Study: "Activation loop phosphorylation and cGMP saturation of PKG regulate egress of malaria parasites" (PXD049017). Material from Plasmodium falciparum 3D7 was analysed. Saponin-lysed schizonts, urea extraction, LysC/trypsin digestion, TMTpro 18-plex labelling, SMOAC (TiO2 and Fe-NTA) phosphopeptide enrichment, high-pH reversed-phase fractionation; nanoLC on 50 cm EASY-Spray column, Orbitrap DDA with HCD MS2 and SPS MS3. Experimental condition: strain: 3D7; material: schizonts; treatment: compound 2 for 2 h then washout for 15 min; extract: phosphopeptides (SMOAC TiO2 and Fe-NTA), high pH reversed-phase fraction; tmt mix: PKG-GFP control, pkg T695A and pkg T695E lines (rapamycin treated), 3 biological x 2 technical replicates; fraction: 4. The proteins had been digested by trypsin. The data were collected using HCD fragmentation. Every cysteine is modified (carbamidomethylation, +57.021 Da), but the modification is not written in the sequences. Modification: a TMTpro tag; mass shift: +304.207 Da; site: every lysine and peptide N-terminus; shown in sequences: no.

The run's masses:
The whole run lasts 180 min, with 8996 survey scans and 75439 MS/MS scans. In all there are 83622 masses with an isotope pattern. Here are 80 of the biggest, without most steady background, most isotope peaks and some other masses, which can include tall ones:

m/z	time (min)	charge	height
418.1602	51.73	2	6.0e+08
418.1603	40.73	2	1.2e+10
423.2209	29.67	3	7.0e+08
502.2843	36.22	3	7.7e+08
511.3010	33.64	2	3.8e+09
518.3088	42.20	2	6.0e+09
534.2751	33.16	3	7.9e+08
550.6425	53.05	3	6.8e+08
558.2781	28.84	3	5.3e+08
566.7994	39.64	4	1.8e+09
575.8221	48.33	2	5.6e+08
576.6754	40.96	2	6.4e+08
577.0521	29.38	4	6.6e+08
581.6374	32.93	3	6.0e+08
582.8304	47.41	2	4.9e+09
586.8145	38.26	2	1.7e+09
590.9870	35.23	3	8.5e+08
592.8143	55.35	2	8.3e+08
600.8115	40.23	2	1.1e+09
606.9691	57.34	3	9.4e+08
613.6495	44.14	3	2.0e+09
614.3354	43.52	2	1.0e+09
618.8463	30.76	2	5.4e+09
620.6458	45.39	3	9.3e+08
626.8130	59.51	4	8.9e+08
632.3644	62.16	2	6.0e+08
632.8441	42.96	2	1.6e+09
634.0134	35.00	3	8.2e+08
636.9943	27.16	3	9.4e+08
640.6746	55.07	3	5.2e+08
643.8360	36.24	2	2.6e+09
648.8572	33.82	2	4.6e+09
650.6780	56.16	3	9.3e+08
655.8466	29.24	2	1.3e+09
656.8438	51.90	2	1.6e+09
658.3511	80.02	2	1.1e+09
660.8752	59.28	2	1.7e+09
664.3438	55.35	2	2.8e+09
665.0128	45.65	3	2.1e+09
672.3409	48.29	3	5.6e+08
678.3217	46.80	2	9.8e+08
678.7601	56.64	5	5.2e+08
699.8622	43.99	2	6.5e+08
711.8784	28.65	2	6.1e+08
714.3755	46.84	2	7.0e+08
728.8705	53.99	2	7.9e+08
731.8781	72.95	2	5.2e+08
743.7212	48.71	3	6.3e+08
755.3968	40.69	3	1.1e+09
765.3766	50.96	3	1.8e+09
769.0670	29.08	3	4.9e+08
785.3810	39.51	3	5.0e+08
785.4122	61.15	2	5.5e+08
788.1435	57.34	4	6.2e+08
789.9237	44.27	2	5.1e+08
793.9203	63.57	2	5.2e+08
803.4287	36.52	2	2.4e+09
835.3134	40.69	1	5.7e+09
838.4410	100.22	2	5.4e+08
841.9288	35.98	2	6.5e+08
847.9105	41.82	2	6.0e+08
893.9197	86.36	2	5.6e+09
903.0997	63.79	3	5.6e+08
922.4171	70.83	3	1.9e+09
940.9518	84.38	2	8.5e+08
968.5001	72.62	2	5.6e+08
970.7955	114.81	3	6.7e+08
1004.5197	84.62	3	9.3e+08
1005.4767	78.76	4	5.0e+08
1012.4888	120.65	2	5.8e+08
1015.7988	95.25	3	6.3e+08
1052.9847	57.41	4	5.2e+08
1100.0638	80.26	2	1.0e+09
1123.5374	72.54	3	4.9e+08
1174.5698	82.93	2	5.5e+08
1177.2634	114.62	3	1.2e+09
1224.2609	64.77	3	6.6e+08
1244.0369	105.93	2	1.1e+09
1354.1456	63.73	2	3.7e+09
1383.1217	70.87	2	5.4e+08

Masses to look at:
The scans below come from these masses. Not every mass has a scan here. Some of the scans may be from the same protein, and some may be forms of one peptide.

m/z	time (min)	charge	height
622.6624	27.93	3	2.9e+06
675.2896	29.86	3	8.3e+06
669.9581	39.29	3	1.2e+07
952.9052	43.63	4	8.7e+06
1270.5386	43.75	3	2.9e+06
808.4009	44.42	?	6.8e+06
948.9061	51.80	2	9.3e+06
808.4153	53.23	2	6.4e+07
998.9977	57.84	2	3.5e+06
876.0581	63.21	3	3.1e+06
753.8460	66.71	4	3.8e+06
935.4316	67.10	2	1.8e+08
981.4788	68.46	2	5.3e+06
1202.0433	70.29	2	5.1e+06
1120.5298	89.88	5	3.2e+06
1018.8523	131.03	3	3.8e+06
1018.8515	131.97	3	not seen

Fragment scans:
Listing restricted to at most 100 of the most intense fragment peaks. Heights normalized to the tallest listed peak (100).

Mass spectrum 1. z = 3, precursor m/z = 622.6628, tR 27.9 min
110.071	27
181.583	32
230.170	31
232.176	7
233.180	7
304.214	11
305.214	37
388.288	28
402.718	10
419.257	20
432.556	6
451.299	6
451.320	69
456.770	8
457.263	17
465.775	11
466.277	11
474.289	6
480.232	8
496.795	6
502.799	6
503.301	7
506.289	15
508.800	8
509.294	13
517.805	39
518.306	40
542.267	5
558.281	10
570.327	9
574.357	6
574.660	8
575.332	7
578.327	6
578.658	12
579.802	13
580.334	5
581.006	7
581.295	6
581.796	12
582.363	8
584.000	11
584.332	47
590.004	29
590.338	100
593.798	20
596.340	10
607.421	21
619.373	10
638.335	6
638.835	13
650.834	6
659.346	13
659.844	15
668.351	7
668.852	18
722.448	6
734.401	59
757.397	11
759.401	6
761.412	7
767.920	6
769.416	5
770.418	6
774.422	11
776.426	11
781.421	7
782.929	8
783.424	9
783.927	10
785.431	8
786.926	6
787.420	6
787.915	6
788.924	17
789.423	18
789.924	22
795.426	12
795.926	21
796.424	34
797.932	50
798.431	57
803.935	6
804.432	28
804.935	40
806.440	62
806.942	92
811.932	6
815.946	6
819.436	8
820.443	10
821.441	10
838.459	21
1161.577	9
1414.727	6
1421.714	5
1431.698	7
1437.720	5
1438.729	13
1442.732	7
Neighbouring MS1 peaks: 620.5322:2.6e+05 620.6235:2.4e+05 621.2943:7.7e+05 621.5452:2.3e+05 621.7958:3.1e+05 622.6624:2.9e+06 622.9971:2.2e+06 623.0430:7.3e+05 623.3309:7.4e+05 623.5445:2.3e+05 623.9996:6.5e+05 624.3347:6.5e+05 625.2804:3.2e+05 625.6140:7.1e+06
Match: NSIDSS(ph)RDRK
Reliability: 0.90
Competing matches: NSIDS(ph)SRDRK, 0.05
The site of the modification is ambiguous.
From: Pre-mRNA-splicing regulator, putative (PF3D7_1230800, Q8I5B2)
Interpreted peaks (best match): 304.214 [y2(2+)], 305.214 [tag ion], 419.257 [b1], 451.320 [y1], 474.289 [y5-H3PO4(2+)], 506.289 [b2], 517.805 [y6-H3PO4(2+)], 518.306 [y6-H3PO4(2+) M+1], 558.281 [y6-NH3(2+)], 581.295 [b8-H3PO4(2+)], 590.004 [p-H3PO4(3+)], 607.421 [y2], 619.373 [b3], 659.346 [b9-H3PO4(2+)], 659.844 [b9-H3PO4(2+) M+1], 722.448 [y3], 734.401 [b4], 1161.577 [b8-H3PO4]

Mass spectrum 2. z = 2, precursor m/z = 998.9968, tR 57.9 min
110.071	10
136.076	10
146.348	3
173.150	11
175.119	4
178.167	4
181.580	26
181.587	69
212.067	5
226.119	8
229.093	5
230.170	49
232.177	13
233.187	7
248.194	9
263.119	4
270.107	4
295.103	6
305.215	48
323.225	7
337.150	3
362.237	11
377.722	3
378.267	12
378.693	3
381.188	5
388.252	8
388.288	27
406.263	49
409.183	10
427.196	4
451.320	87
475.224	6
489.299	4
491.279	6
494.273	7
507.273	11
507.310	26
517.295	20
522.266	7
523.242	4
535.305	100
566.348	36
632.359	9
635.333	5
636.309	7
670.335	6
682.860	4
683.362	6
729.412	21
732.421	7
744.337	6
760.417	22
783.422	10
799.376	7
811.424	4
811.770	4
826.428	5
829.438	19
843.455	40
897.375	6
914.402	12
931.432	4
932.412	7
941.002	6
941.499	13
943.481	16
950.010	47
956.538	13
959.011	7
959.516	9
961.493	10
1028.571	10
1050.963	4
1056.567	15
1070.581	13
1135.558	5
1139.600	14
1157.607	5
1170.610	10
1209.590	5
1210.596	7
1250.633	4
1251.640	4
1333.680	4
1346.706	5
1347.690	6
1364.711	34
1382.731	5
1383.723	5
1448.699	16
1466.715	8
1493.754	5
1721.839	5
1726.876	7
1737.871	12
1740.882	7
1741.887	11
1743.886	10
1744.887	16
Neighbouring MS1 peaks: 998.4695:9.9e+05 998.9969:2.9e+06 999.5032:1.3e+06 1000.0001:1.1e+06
Match: TEPQS(ph)NINYDK
Reliability: 0.99
From: Pre-mRNA-splicing regulator, putative (PF3D7_1230800, Q8I5B2)
Interpreted peaks: 136.076 [imm(Y)], 226.119 [PQ internal], 305.215 [tag ion], 378.267 [a1], 406.263 [b1], 451.320 [y1], 507.310 [a2], 517.295 [b2-H2O], 535.305 [b2], 566.348 [y2], 632.359 [b3], 682.860 [y9-H3PO4(2+)], 683.362 [y9-H3PO4(2+) M+1], 729.412 [y3], 732.421 [a4], 760.417 [b4], 826.428 [y4-NH3], 829.438 [b5-H3PO4], 843.455 [y4], 943.481 [b6-H3PO4], 950.010 [p-H3PO4(2+)], 956.538 [y5], 1056.567 [b7-H3PO4], 1070.581 [y6], 1139.600 [y7-H3PO4], 1170.610 [b8-H3PO4], 1333.680 [b9-H3PO4], 1364.711 [y9-H3PO4], 1448.699 [b10-H3PO4], 1493.754 [y10-H3PO4]

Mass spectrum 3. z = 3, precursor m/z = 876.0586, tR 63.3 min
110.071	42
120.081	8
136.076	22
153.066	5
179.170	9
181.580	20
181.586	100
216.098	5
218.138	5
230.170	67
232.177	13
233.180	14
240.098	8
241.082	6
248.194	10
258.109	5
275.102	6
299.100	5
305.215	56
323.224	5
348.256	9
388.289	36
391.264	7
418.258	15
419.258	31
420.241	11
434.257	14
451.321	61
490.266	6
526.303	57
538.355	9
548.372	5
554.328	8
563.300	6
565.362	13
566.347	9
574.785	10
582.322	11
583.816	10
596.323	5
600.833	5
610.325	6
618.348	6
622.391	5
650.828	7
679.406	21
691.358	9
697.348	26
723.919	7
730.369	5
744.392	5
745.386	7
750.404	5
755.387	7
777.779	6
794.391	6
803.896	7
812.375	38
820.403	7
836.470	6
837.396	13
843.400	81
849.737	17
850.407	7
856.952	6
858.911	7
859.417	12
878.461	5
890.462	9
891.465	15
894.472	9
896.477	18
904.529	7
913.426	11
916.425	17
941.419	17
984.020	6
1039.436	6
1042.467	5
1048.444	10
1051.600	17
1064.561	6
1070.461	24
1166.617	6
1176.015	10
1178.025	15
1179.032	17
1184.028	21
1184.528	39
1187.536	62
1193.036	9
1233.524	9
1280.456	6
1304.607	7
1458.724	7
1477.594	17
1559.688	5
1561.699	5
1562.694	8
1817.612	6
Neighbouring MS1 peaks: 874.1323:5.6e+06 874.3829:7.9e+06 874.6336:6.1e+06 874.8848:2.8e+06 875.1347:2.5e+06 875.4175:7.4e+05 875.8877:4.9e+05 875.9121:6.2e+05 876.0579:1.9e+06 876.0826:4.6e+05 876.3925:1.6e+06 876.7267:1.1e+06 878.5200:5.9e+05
Match: NYDDEEYEDFS(ph)RGGNK
Reliability: 0.99
From: Pre-mRNA-splicing regulator, putative (PF3D7_1230800, Q8I5B2)
Interpreted peaks: 120.081 [imm(F)], 136.076 [imm(Y)], 305.215 [tag ion], 391.264 [a1], 418.258 [y5(2+)], 419.258 [b1], 451.321 [y1], 526.303 [y7-H3PO4(2+)], 554.328 [a2], 565.362 [y2], 582.322 [b2], 583.816 [y8-H3PO4(2+)], 622.391 [y3], 679.406 [y4], 697.348 [b3], 794.391 [y11-H3PO4(2+)], 812.375 [b4], 843.400 [p-H3PO4(3+)], 858.911 [y12-H3PO4(2+)], 859.417 [y12-H3PO4(2+) M+1], 904.529 [y6-H3PO4], 913.426 [a5], 916.425 [y13-H3PO4(2+)], 941.419 [b5], 1039.436 [b15-H3PO4(2+)], 1042.467 [a6], 1051.600 [y7-H3PO4], 1070.461 [b6], 1166.617 [y8-H3PO4], 1233.524 [b7], 1458.724 [y10-H3PO4], 1477.594 [b9]

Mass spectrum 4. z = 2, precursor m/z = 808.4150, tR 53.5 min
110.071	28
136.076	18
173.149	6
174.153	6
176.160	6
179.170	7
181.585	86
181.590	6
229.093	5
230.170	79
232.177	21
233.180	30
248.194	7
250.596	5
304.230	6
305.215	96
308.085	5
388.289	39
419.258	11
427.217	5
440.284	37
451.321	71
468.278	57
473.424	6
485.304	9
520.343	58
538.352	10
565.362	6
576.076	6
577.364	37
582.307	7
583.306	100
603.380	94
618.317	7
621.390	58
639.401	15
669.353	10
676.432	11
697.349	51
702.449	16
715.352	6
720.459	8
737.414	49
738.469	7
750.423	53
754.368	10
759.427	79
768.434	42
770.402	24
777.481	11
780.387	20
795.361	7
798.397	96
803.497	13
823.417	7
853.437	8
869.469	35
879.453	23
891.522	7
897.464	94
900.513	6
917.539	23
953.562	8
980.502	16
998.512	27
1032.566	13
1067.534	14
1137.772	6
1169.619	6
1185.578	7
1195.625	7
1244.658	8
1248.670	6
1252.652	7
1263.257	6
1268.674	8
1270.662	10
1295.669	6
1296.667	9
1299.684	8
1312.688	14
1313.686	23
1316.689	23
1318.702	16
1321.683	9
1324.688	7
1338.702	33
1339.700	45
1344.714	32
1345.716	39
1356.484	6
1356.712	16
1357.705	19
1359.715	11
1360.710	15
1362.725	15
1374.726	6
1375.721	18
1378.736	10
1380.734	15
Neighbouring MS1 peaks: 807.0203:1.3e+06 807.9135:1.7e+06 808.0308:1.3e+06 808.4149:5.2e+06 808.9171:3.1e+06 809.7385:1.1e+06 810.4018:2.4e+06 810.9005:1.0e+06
Match: YDNTVTS(ph)K
Reliability: 0.99
From: Pre-mRNA-splicing regulator, putative (PF3D7_1230800, Q8I5B2)
Interpreted peaks: 136.076 [imm(Y)], 305.215 [tag ion], 440.284 [a1], 451.321 [y1], 468.278 [b1], 520.343 [y2-H3PO4], 583.306 [b2], 618.317 [y2], 621.390 [y3-H3PO4], 669.353 [a3], 697.349 [b3], 720.459 [y4-H3PO4], 759.427 [p-H3PO4(2+)], 770.402 [a4], 780.387 [b4-H2O], 798.397 [b4], 869.469 [a5], 879.453 [b5-H2O], 897.464 [b5], 980.502 [b6-H2O], 998.512 [b6], 1067.534 [b7-H3PO4]

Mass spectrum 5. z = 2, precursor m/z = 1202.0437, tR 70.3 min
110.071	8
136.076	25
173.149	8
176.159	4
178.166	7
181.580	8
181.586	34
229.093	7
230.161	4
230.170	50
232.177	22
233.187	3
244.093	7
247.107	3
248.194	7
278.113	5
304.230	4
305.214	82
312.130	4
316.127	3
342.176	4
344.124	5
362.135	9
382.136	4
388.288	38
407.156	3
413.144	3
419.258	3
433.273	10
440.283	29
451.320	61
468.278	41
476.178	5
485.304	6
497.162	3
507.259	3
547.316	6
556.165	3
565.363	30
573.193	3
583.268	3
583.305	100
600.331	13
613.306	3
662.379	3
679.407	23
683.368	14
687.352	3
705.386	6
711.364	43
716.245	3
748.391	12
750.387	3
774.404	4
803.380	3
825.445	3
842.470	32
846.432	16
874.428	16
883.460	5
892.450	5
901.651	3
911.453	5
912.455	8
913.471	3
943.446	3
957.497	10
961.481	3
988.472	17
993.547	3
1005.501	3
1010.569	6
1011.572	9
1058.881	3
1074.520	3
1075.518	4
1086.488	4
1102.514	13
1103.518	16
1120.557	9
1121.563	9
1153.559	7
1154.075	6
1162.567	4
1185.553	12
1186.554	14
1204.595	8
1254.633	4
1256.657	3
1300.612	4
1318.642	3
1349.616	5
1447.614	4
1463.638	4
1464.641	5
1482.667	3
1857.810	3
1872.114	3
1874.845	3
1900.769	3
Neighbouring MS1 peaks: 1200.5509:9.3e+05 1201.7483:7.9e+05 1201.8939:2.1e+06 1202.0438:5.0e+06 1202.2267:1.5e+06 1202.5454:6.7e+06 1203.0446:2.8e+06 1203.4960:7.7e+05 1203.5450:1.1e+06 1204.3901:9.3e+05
Match: YDQYNNT(ph)YDYNNK
Reliability: 0.99
From: Pre-mRNA-splicing regulator, putative (PF3D7_1230800, Q8I5B2)
Interpreted peaks: 136.076 [imm(Y)], 229.093 [NN internal], 244.093 [DQ internal], 278.113 [YN internal], 305.214 [tag ion], 407.156 [DQY internal], 440.283 [a1], 451.320 [y1], 468.278 [b1], 565.363 [y2], 583.305 [b2], 662.379 [y3-NH3], 679.407 [y3], 683.368 [a3], 711.364 [b3], 825.445 [y4-NH3], 842.470 [y4], 846.432 [a4], 874.428 [b4], 957.497 [y5], 988.472 [b5], 1074.520 [a6], 1075.518 [a6 M+1], 1102.514 [b6], 1103.518 [b6 M+1], 1120.557 [y6], 1121.563 [y6 M+1], 1185.553 [b7-H3PO4], 1186.554 [b7-H3PO4 M+1], 1463.638 [b9-H3PO4], 1464.641 [b9-H3PO4 M+1]

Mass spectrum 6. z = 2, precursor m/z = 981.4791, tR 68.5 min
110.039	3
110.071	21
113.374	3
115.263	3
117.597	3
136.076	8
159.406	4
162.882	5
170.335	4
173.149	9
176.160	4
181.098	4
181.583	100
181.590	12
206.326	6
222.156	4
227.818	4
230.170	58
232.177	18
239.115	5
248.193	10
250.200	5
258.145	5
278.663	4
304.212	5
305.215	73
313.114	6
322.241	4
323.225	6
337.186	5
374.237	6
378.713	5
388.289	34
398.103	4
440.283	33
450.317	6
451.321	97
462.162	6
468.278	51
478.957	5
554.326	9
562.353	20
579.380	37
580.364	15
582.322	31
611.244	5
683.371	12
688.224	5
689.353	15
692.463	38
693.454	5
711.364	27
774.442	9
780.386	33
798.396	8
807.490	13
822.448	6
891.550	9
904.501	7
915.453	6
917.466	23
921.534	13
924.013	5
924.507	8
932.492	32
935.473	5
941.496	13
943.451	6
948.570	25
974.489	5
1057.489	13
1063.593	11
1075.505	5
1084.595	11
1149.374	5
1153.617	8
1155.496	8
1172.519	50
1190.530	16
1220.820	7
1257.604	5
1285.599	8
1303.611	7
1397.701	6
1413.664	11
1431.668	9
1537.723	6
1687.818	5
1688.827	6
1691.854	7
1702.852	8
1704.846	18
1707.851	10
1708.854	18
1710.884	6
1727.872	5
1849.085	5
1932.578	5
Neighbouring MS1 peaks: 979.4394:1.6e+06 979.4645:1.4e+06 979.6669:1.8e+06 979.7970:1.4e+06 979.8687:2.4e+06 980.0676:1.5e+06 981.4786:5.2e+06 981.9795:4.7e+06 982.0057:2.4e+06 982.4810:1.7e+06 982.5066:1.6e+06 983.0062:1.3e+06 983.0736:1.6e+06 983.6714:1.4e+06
Match: YNES(ph)YNDIQK
Reliability: 0.99
From: Pre-mRNA-splicing regulator, putative (PF3D7_1230800, Q8I5B2)
Interpreted peaks: 136.076 [imm(Y)], 305.215 [tag ion], 440.283 [a1], 451.321 [y1], 468.278 [b1], 554.326 [a2], 562.353 [y2-NH3], 579.380 [y2], 582.322 [b2], 683.371 [a3], 692.463 [y3], 711.364 [b3], 780.386 [b4-H3PO4], 807.490 [y4], 904.501 [y5-NH3], 921.534 [y5], 932.492 [p-H3PO4(2+)], 943.451 [b5-H3PO4], 1057.489 [b6-H3PO4], 1084.595 [y6], 1153.617 [y7-H3PO4], 1172.519 [b7-H3PO4], 1285.599 [b8-H3PO4], 1413.664 [b9-H3PO4]

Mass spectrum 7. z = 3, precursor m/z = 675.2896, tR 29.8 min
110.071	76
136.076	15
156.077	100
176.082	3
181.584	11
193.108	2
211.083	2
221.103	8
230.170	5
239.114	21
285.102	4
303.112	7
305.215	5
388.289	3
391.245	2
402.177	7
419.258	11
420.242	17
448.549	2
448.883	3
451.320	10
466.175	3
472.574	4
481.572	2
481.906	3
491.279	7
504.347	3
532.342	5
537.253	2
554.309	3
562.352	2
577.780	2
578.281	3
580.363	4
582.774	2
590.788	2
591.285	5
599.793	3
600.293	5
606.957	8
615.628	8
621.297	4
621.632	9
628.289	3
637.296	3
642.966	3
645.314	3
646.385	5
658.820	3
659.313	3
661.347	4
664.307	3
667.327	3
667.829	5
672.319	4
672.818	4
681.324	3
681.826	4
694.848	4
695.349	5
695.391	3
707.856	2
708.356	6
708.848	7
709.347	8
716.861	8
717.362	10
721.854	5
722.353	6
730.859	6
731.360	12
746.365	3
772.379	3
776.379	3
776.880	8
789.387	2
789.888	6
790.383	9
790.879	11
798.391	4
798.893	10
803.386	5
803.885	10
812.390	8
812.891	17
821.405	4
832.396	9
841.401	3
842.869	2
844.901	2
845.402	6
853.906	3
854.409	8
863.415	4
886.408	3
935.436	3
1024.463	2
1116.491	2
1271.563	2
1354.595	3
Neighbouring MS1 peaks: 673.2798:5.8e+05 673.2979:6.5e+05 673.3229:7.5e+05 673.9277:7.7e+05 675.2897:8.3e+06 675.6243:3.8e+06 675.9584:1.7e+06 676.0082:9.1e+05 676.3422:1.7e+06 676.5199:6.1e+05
Match: DATS(ph)EHDRYVYM(ox)H
Reliability: 0.75
Competing matches: DAT(ph)SEHDRYVYM(ox)H, 0.20
The site of the modification is ambiguous.
From: Pre-mRNA-splicing regulator, putative (PF3D7_1230800, Q8I5B2)
Interpreted peaks (best match): 110.071 [imm(H)], 136.076 [imm(Y)], 156.077 [y1], 239.114 [y2-CH4SO], 285.102 [y2-H2O], 303.112 [y2], 305.215 [tag ion], 402.177 [y3-CH4SO], 420.242 [b1], 466.175 [y3], 491.279 [b2], 599.793 [b8-H3PO4(2+)], 661.347 [b4-H3PO4], 664.307 [y5-CH4SO], 681.324 [b9-H3PO4(2+)], 681.826 [b9-H3PO4(2+) M+1], 730.859 [b10-H3PO4(2+)], 812.390 [b11-H3PO4(2+)], 935.436 [y7-CH4SO]

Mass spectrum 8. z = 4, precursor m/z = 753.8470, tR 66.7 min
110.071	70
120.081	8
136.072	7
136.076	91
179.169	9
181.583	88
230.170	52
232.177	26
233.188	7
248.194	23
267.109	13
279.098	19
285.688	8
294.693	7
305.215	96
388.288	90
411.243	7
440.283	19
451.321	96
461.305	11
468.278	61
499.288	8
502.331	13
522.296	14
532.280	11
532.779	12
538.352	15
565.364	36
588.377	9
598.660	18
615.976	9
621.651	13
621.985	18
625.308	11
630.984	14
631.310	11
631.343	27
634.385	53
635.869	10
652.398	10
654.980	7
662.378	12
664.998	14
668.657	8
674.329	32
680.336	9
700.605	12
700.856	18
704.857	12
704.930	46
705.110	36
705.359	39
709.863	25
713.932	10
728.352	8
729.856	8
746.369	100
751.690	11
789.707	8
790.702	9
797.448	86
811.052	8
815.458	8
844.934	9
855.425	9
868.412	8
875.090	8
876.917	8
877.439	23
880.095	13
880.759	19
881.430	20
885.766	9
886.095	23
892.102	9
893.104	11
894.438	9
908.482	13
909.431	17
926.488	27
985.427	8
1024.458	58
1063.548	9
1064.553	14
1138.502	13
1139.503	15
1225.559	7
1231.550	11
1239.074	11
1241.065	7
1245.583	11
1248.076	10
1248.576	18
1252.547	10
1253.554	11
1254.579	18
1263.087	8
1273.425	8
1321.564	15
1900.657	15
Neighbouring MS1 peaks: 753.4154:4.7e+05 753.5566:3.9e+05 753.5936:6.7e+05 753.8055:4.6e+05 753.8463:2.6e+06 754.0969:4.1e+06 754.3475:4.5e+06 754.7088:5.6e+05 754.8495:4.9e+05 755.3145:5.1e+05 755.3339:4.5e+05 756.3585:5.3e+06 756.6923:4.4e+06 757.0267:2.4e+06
Match: YYDYDNNS(ph)KHEYS(ph)NK
Reliability: 0.99
From: Pre-mRNA-splicing regulator, putative (PF3D7_1230800, Q8I5B2)
Interpreted peaks: 110.071 [imm(H)], 136.076 [imm(Y)], 305.215 [tag ion], 440.283 [a1], 451.321 [y1], 468.278 [b1], 532.280 [y6-H3PO4(2+)], 532.779 [y6-H3PO4(2+) M+1], 565.364 [y2], 631.343 [b2], 634.385 [y3-H3PO4], 728.352 [b3-H2O], 746.369 [b3], 797.448 [y4-H3PO4], 877.439 [b9-H3PO4(2+)], 909.431 [b4], 926.488 [y5-H3PO4], 1024.458 [b5], 1063.548 [y6-H3PO4], 1138.502 [b6], 1139.503 [b6 M+1], 1252.547 [b7], 1253.554 [b7 M+1], 1321.564 [b8-H3PO4]

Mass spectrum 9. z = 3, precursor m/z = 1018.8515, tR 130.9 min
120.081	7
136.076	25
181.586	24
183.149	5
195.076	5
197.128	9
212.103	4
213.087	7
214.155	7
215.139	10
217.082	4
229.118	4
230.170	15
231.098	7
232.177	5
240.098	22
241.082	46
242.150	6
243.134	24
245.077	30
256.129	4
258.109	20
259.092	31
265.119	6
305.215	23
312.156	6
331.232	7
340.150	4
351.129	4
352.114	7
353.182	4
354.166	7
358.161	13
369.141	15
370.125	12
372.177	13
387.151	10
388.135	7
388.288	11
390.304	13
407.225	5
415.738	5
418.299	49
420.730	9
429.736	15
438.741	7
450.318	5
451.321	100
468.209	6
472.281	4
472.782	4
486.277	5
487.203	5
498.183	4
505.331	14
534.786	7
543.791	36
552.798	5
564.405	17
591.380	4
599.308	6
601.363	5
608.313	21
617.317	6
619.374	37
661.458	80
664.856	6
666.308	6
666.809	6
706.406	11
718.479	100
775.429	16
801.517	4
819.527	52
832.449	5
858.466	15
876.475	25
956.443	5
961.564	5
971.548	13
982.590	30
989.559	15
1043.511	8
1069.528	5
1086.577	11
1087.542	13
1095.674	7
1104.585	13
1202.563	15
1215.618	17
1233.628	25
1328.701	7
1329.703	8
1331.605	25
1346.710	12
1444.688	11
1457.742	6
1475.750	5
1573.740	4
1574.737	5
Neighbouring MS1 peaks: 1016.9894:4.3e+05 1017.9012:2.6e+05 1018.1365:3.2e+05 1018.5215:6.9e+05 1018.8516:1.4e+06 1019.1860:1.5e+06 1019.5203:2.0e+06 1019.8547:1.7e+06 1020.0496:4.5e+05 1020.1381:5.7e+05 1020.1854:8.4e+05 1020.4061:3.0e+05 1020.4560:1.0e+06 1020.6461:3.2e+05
Match: ISNSS(ph)TIDEIEEEQLYTGPLK
Reliability: 0.85
Competing matches: ISNSST(ph)IDEIEEEQLYTGPLK, 0.05
The site of the modification is ambiguous.
From: DNA repair protein RAD51 homolog (PF3D7_1107400, Q8IIS8)
Interpreted peaks (best match): 136.076 [imm(Y)], 197.128 [TI-H2O internal], 214.155 [QL-CO internal], 215.139 [TI internal], 217.082 [DE-CO internal], 229.118 [ID internal], 231.098 [EE-CO internal], 240.098 [EQ-H2O internal], 241.082 [EE-H2O internal], 242.150 [QL internal], 243.134 [EI internal], 245.077 [DE internal], 256.129 [TGP internal], 258.109 [EQ internal], 259.092 [EE internal], 265.119 [YT internal], 305.215 [tag ion], 331.232 [y3(2+)], 340.150 [IDE-H2O internal], 354.166 [EIE-H2O internal], 358.161 [IDE internal], 369.141 [EEQ-H2O internal], 370.125 [EEE-H2O internal], 372.177 [EIE internal], 387.151 [EEQ internal], 388.135 [EEE internal], 390.304 [a1], 418.299 [b1], 451.321 [y1], 487.203 [DEIE internal], 505.331 [b2], 564.405 [y2], 591.380 [a3], 601.363 [b3-H2O], 619.374 [b3], 661.458 [y3], 706.406 [b4], 718.479 [y4], 775.429 [b5-H3PO4], 801.517 [y5-H2O], 819.527 [y5], 876.475 [b6-H3PO4], 956.443 [b6-H2O], 982.590 [y6], 989.559 [b7-H3PO4], 1069.528 [b7-H2O], 1087.542 [b7], 1095.674 [y7], 1104.585 [b8-H3PO4], 1202.563 [b8], 1233.628 [b9-H3PO4], 1331.605 [b9], 1346.710 [b10-H3PO4], 1444.688 [b10], 1475.750 [b11-H3PO4], 1573.740 [b11], 1574.737 [b11 M+1]

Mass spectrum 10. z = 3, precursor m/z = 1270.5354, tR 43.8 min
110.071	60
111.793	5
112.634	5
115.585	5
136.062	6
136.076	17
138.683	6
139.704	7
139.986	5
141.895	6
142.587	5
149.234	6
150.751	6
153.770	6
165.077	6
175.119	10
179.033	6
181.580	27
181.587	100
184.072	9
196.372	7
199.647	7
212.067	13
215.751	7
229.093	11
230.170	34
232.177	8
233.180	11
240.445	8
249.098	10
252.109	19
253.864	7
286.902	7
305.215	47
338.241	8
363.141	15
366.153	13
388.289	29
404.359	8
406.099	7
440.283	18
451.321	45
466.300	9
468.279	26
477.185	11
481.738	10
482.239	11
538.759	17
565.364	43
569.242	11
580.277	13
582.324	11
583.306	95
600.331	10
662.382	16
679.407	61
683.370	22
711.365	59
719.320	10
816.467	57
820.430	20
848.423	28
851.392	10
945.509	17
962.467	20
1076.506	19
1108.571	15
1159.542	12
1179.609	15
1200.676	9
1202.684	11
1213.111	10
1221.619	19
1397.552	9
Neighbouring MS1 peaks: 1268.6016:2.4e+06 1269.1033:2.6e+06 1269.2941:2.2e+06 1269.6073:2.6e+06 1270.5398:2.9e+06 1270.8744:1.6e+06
Match: YDQHNNM(ox)YDYNNNNNNS(ph)NAYEHNNK at M+1
Reliability: 0.30
Competing matches: YDQHNNM(ox)YDY(ph)NNNNNNSNAYEHNNK at M+1, 0.30; YDQHNNM(ox)Y(ph)DYNNNNNNSNAYEHNNK at M+1, 0.20; YDQHNNM(ox)Y(ph)DYNNNNNNSN(deam)AYEHNNK, 0.05; something else, 0.15
From: Pre-mRNA-splicing regulator, putative (PF3D7_1230800, Q8I5B2)
Interpreted peaks (best match): 110.071 [imm(H)], 136.076 [imm(Y)], 229.093 [NN internal], 252.109 [HN internal], 305.215 [tag ion], 366.153 [HNN internal], 440.283 [a1], 451.321 [y1], 468.279 [b1], 481.738 [b5(2+)], 482.239 [b5(2+) M+1], 538.759 [b6(2+)], 565.364 [y2], 583.306 [b2], 662.382 [y3-NH3], 679.407 [y3], 683.370 [a3], 711.365 [b3], 816.467 [y4], 820.430 [a4], 848.423 [b4], 945.509 [y5], 962.467 [b5], 1076.506 [b6], 1108.571 [y6], 1159.542 [b7-CH4SO], 1179.609 [y7]

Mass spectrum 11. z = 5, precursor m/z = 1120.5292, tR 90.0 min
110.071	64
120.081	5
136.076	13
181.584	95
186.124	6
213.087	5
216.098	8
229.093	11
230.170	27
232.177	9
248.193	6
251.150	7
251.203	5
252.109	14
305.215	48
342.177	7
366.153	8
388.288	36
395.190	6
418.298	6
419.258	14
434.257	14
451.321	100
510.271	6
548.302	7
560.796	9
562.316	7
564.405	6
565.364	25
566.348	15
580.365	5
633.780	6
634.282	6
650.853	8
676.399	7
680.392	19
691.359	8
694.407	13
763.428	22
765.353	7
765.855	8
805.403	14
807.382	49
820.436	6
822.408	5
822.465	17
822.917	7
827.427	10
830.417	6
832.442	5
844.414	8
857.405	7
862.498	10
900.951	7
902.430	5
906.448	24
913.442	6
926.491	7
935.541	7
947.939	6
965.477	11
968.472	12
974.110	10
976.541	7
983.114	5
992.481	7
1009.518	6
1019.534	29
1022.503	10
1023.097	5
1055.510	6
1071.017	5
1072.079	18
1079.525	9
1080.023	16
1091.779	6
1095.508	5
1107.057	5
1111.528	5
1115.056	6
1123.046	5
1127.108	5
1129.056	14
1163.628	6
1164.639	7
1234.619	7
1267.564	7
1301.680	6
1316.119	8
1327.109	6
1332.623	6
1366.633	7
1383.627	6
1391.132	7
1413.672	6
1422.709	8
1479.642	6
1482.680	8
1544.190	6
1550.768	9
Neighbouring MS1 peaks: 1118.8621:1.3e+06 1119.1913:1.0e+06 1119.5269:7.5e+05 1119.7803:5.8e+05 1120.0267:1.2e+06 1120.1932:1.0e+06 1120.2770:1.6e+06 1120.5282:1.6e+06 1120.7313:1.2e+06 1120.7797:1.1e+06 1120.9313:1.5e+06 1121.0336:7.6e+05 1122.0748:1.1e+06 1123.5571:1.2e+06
Match: no confident match

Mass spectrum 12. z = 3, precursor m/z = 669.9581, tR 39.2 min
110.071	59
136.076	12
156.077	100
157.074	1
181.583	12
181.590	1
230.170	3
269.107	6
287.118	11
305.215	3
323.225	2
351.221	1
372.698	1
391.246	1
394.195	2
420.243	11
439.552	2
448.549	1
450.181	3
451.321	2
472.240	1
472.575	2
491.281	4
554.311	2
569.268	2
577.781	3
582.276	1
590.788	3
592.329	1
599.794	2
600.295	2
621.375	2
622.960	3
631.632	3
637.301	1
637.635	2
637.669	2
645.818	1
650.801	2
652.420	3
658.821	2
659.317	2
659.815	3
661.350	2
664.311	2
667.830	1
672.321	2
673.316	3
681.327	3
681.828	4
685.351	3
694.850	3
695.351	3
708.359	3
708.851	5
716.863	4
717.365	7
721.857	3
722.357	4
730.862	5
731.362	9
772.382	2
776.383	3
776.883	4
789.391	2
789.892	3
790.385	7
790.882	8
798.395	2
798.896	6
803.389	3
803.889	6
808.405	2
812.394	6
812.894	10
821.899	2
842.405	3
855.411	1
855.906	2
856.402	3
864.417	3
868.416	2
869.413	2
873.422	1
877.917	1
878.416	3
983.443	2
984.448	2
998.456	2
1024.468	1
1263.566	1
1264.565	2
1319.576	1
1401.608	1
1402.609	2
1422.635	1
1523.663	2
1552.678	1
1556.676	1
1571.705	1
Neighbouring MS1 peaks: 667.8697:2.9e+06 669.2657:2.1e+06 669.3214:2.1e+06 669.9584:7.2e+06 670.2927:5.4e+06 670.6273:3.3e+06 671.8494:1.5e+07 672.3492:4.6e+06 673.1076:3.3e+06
Match: DATS(ph)EHDRYVYMH
Reliability: 0.98
From: Pre-mRNA-splicing regulator, putative (PF3D7_1230800, Q8I5B2)
Interpreted peaks: 110.071 [imm(H)], 136.076 [imm(Y)], 156.077 [y1], 269.107 [y2-H2O], 287.118 [y2], 305.215 [tag ion], 420.243 [b1], 450.181 [y3], 491.281 [b2], 592.329 [b3], 599.794 [b8-H3PO4(2+)], 600.295 [b8-H3PO4(2+) M+1], 637.301 [p-H3PO4(3+)], 637.635 [p-H3PO4(3+) M+1], 661.350 [b4-H3PO4], 681.327 [b9-H3PO4(2+)], 681.828 [b9-H3PO4(2+) M+1], 730.862 [b10-H3PO4(2+)], 790.385 [b5-H3PO4], 812.394 [b11-H3PO4(2+)], 812.894 [b11-H3PO4(2+) M+1], 868.416 [y6], 877.917 [b12-H3PO4(2+)], 983.443 [y7], 984.448 [y7 M+1]

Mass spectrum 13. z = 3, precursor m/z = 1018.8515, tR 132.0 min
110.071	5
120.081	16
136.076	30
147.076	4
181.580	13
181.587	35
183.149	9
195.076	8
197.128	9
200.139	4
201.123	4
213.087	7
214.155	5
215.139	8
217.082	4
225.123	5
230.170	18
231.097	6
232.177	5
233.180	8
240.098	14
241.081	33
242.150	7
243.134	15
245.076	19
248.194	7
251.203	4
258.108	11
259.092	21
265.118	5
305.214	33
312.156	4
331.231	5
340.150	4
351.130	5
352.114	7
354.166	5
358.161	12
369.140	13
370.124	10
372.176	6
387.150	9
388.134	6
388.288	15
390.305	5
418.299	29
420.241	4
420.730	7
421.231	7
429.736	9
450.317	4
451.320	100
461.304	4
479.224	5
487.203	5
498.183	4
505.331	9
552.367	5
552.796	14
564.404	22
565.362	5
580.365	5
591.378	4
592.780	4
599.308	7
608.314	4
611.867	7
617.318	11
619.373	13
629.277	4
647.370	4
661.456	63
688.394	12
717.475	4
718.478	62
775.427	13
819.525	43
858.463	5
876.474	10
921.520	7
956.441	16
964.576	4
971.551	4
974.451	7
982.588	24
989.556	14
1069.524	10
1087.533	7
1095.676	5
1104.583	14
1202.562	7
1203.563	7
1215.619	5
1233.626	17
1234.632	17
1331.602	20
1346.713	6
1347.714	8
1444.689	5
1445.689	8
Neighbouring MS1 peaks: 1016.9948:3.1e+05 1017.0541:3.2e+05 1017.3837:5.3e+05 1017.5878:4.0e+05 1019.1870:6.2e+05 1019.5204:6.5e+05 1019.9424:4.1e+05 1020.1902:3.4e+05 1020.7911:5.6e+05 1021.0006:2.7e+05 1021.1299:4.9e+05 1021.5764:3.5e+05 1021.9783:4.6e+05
Same precursor as scan 9. A modification may sit on another residue here, which would move the fragments between the two sites. Recurring here: that scan's y1, y2, y3, y3(2+), y4, y5, y6 and y7.
Match: ISNS(ph)STIDEIEEEQLYTGPLK
Reliability: 0.75
Competing matches: ISNSS(ph)TIDEIEEEQLYTGPLK, 0.20
The site of the modification is ambiguous.
From: DNA repair protein RAD51 homolog (PF3D7_1107400, Q8IIS8)
Interpreted peaks (best match): 136.076 [imm(Y)], 197.128 [TI-H2O internal], 214.155 [QL-CO internal], 215.139 [TI internal], 217.082 [DE-CO internal], 225.123 [EI-H2O internal], 231.097 [EE-CO internal], 240.098 [EQ-H2O internal], 241.081 [EE-H2O internal], 242.150 [QL internal], 243.134 [EI internal], 245.076 [DE internal], 258.108 [EQ internal], 259.092 [EE internal], 265.118 [YT internal], 305.214 [tag ion], 331.231 [y3(2+)], 340.150 [IDE-H2O internal], 354.166 [EIE-H2O internal], 358.161 [IDE internal], 369.140 [EEQ-H2O internal], 370.124 [EEE-H2O internal], 372.176 [EIE internal], 387.150 [EEQ internal], 388.134 [EEE internal], 390.305 [a1], 418.299 [b1], 451.320 [y1], 487.203 [DEIE internal], 505.331 [b2], 564.404 [y2], 591.378 [a3], 619.373 [b3], 661.456 [y3], 688.394 [b4-H3PO4], 718.478 [y4], 775.427 [b5-H3PO4], 819.525 [y5], 876.474 [b6-H3PO4], 956.441 [b6-H2O], 964.576 [y6-H2O], 974.451 [b6], 982.588 [y6], 989.556 [b7-H3PO4], 1069.524 [b7-H2O], 1087.533 [b7], 1095.676 [y7], 1104.583 [b8-H3PO4], 1202.562 [b8], 1203.563 [b8 M+1], 1233.626 [b9-H3PO4], 1234.632 [b9-H3PO4 M+1], 1331.602 [b9], 1346.713 [b10-H3PO4], 1347.714 [b10-H3PO4 M+1], 1444.689 [b10], 1445.689 [b10 M+1]

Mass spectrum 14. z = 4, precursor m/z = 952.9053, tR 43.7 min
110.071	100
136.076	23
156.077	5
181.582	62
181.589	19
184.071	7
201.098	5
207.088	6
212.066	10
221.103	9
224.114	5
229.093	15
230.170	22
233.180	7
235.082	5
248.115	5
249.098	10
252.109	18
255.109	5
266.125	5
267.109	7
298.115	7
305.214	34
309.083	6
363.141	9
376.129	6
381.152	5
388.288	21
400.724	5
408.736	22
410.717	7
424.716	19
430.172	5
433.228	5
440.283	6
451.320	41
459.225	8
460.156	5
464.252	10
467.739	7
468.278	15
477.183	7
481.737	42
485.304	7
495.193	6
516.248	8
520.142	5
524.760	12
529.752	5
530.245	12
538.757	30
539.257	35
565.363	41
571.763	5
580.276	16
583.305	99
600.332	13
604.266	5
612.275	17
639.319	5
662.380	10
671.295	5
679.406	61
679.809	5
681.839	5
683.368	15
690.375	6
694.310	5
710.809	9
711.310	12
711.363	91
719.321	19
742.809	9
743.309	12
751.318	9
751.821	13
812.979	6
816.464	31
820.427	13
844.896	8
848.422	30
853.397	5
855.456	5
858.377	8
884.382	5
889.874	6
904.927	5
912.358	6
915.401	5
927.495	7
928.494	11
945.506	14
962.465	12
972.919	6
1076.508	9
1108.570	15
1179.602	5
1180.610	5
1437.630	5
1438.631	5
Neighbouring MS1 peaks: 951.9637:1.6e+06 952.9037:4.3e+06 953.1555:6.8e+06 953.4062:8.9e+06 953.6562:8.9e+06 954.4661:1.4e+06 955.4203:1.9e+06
Match: YDQHNNM(ox)YDYNNNNNNS(ph)NAYEHNNK
Reliability: 0.98
From: Pre-mRNA-splicing regulator, putative (PF3D7_1230800, Q8I5B2)
Interpreted peaks: 110.071 [imm(H)], 136.076 [imm(Y)], 201.098 [NN-CO internal], 224.114 [HN-CO internal], 229.093 [NN internal], 249.098 [EH-H2O internal], 252.109 [HN internal], 266.125 [QH internal], 267.109 [EH internal], 305.214 [tag ion], 376.129 [NNM(ox) internal], 381.152 [DQH internal], 408.736 [y4(2+)], 424.716 [b4(2+)], 430.172 [YEH internal], 440.283 [a1], 451.320 [y1], 464.252 [y5-H2O(2+)], 468.278 [b1], 481.737 [b5(2+)], 495.193 [DQHN internal], 529.752 [b6-H2O(2+)], 530.245 [b6-NH3(2+)], 538.757 [b6(2+)], 539.257 [b6(2+) M+1], 565.363 [y2], 583.305 [b2], 612.275 [b7(2+)], 662.380 [y3-NH3], 679.406 [y3], 681.839 [y9-H3PO4(2+)], 683.368 [a3], 711.363 [b3], 742.809 [b9-NH3(2+)], 743.309 [b9-NH3(2+) M+1], 751.318 [b9(2+)], 751.821 [b9(2+) M+1], 816.464 [y4], 820.427 [a4], 848.422 [b4], 889.874 [b11(2+)], 927.495 [y5-H2O], 945.506 [y5], 962.465 [b5], 1076.508 [b6], 1108.570 [y6], 1179.602 [y7], 1180.610 [y7 M+1], 1437.630 [b9-CH4SO], 1438.631 [b9-CH4SO M+1]

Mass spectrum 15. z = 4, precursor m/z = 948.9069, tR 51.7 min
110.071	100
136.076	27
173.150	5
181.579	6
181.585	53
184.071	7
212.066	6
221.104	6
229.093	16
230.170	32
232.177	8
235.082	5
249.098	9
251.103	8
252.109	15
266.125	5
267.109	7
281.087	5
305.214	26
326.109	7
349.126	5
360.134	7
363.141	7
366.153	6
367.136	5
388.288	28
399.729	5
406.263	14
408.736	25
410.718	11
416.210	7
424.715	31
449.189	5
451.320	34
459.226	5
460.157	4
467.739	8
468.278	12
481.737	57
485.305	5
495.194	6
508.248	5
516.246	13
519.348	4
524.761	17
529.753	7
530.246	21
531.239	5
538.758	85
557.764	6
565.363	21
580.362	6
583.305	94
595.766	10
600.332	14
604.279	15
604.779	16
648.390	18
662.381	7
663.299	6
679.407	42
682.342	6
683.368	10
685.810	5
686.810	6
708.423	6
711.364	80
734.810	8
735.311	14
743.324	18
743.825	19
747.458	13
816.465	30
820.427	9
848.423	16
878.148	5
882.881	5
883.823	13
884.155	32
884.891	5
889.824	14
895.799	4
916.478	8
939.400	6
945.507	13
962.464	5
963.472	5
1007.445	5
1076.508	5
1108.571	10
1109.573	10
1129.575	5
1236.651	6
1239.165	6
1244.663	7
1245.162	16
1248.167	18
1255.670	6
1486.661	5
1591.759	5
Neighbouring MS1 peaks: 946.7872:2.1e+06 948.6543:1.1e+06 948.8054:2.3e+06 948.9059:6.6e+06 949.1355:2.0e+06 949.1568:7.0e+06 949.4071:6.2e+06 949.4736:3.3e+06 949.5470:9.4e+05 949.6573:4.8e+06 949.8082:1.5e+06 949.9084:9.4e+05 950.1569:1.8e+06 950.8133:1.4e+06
Match: YDQHNNMYDYNNNNNNS(ph)NAYEHNNK
Reliability: 0.50
Competing matches: YDQHNNMYDY(ph)NNNNNNSNAYEHNNK, 0.45
The site of the modification is ambiguous.
From: Pre-mRNA-splicing regulator, putative (PF3D7_1230800, Q8I5B2)
Interpreted peaks (best match): 110.071 [imm(H)], 136.076 [imm(Y)], 229.093 [NN internal], 249.098 [EH-H2O internal], 252.109 [HN internal], 266.125 [QH internal], 267.109 [EH internal], 305.214 [tag ion], 360.134 [NNM internal], 366.153 [HNN internal], 408.736 [y4(2+)], 424.715 [b4(2+)], 451.320 [y1], 468.278 [b1], 481.737 [b5(2+)], 495.194 [DQHN internal], 529.753 [b6-H2O(2+)], 530.246 [b6-NH3(2+)], 538.758 [b6(2+)], 565.363 [y2], 583.305 [b2], 595.766 [b7-NH3(2+)], 604.279 [b7(2+)], 604.779 [b7(2+) M+1], 662.381 [y3-NH3], 679.407 [y3], 683.368 [a3], 685.810 [b8(2+)], 711.364 [b3], 734.810 [b9-NH3(2+)], 735.311 [b9-NH3(2+) M+1], 743.324 [b9(2+)], 743.825 [b9(2+) M+1], 816.465 [y4], 820.427 [a4], 848.423 [b4], 945.507 [y5], 962.464 [b5], 963.472 [b5 M+1], 1076.508 [b6], 1108.571 [y6], 1109.573 [y6 M+1]

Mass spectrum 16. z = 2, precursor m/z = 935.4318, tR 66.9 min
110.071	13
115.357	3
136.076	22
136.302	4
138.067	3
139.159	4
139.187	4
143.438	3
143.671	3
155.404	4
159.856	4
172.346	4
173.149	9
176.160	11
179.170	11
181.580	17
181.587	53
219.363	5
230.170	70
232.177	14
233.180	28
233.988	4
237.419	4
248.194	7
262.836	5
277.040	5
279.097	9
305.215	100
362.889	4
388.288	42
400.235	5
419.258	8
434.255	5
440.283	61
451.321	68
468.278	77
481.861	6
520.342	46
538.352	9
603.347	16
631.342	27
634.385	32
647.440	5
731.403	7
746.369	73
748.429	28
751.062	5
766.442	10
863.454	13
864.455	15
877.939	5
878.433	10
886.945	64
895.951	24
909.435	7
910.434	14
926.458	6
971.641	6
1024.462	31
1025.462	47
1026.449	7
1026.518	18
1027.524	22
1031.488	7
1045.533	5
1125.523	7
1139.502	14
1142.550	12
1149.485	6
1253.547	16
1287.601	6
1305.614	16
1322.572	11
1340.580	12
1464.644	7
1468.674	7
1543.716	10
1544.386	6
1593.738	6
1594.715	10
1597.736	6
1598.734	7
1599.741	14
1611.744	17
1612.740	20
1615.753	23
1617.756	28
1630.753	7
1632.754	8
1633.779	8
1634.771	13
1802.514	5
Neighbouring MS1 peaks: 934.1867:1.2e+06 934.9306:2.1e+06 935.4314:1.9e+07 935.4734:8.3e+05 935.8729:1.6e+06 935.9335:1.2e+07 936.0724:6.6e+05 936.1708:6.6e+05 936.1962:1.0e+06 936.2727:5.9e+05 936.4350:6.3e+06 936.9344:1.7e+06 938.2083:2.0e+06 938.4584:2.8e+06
Compared with scan 8, this peptide measures about 1142.51 Da lighter. Shared peaks include that scan's b1, b2, b3, b4, b5 and y1.
Match: YYDYDNNS(ph)K
Reliability: 0.99
From: Pre-mRNA-splicing regulator, putative (PF3D7_1230800, Q8I5B2)
Interpreted peaks: 136.076 [imm(Y)], 305.215 [tag ion], 440.283 [a1], 451.321 [y1], 468.278 [b1], 520.342 [y2-H3PO4], 603.347 [a2], 631.342 [b2], 634.385 [y3-H3PO4], 746.369 [b3], 748.429 [y4-H3PO4], 863.454 [y5-H3PO4], 909.435 [b4], 1024.462 [b5], 1026.518 [y6-H3PO4], 1027.524 [y6-H3PO4 M+1]

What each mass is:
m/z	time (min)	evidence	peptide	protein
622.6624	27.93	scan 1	NSIDSS(ph)RDRK (site uncertain)	Pre-mRNA-splicing regulator, putative (Q8I5B2)
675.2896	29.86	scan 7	DATS(ph)EHDRYVYM(ox)H (site uncertain)	Pre-mRNA-splicing regulator, putative (Q8I5B2)
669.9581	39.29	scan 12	DATS(ph)EHDRYVYMH	Pre-mRNA-splicing regulator, putative (Q8I5B2)
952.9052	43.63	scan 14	YDQHNNM(ox)YDYNNNNNNS(ph)NAYEHNNK	Pre-mRNA-splicing regulator, putative (Q8I5B2)
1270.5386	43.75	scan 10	YDQHNNM(ox)YDYNNNNNNS(ph)NAYEHNNK at M+1 (modification uncertain)	Pre-mRNA-splicing regulator, putative (Q8I5B2)
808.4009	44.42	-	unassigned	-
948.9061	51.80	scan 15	YDQHNNMYDYNNNNNNS(ph)NAYEHNNK (site uncertain)	Pre-mRNA-splicing regulator, putative (Q8I5B2)
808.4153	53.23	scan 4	YDNTVTS(ph)K	Pre-mRNA-splicing regulator, putative (Q8I5B2)
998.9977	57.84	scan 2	TEPQS(ph)NINYDK	Pre-mRNA-splicing regulator, putative (Q8I5B2)
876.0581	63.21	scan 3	NYDDEEYEDFS(ph)RGGNK	Pre-mRNA-splicing regulator, putative (Q8I5B2)
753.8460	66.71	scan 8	YYDYDNNS(ph)KHEYS(ph)NK	Pre-mRNA-splicing regulator, putative (Q8I5B2)
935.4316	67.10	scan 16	YYDYDNNS(ph)K	Pre-mRNA-splicing regulator, putative (Q8I5B2)
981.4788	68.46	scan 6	YNES(ph)YNDIQK	Pre-mRNA-splicing regulator, putative (Q8I5B2)
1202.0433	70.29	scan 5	YDQYNNT(ph)YDYNNK	Pre-mRNA-splicing regulator, putative (Q8I5B2)
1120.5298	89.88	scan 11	unassigned	-
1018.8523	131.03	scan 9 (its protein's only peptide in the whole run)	ISNSS(ph)TIDEIEEEQLYTGPLK (site uncertain)	DNA repair protein RAD51 homolog (Q8IIS8) (rests on one peptide)
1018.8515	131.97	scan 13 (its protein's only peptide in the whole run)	ISNS(ph)STIDEIEEEQLYTGPLK (site uncertain)	DNA repair protein RAD51 homolog (Q8IIS8) (rests on one peptide)

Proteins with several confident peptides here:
- Scans 1, 2, 3, 4, 5, 6, 7, 8, 10, 12, 14, 15 and 16: 10 peptides of Pre-mRNA-splicing regulator, putative (PF3D7_1230800, Q8I5B2). These scans cover residues 231-240, 293-307, 325-362, 387-397, 406-415, 543-566 and 572-584 of its 584 residues.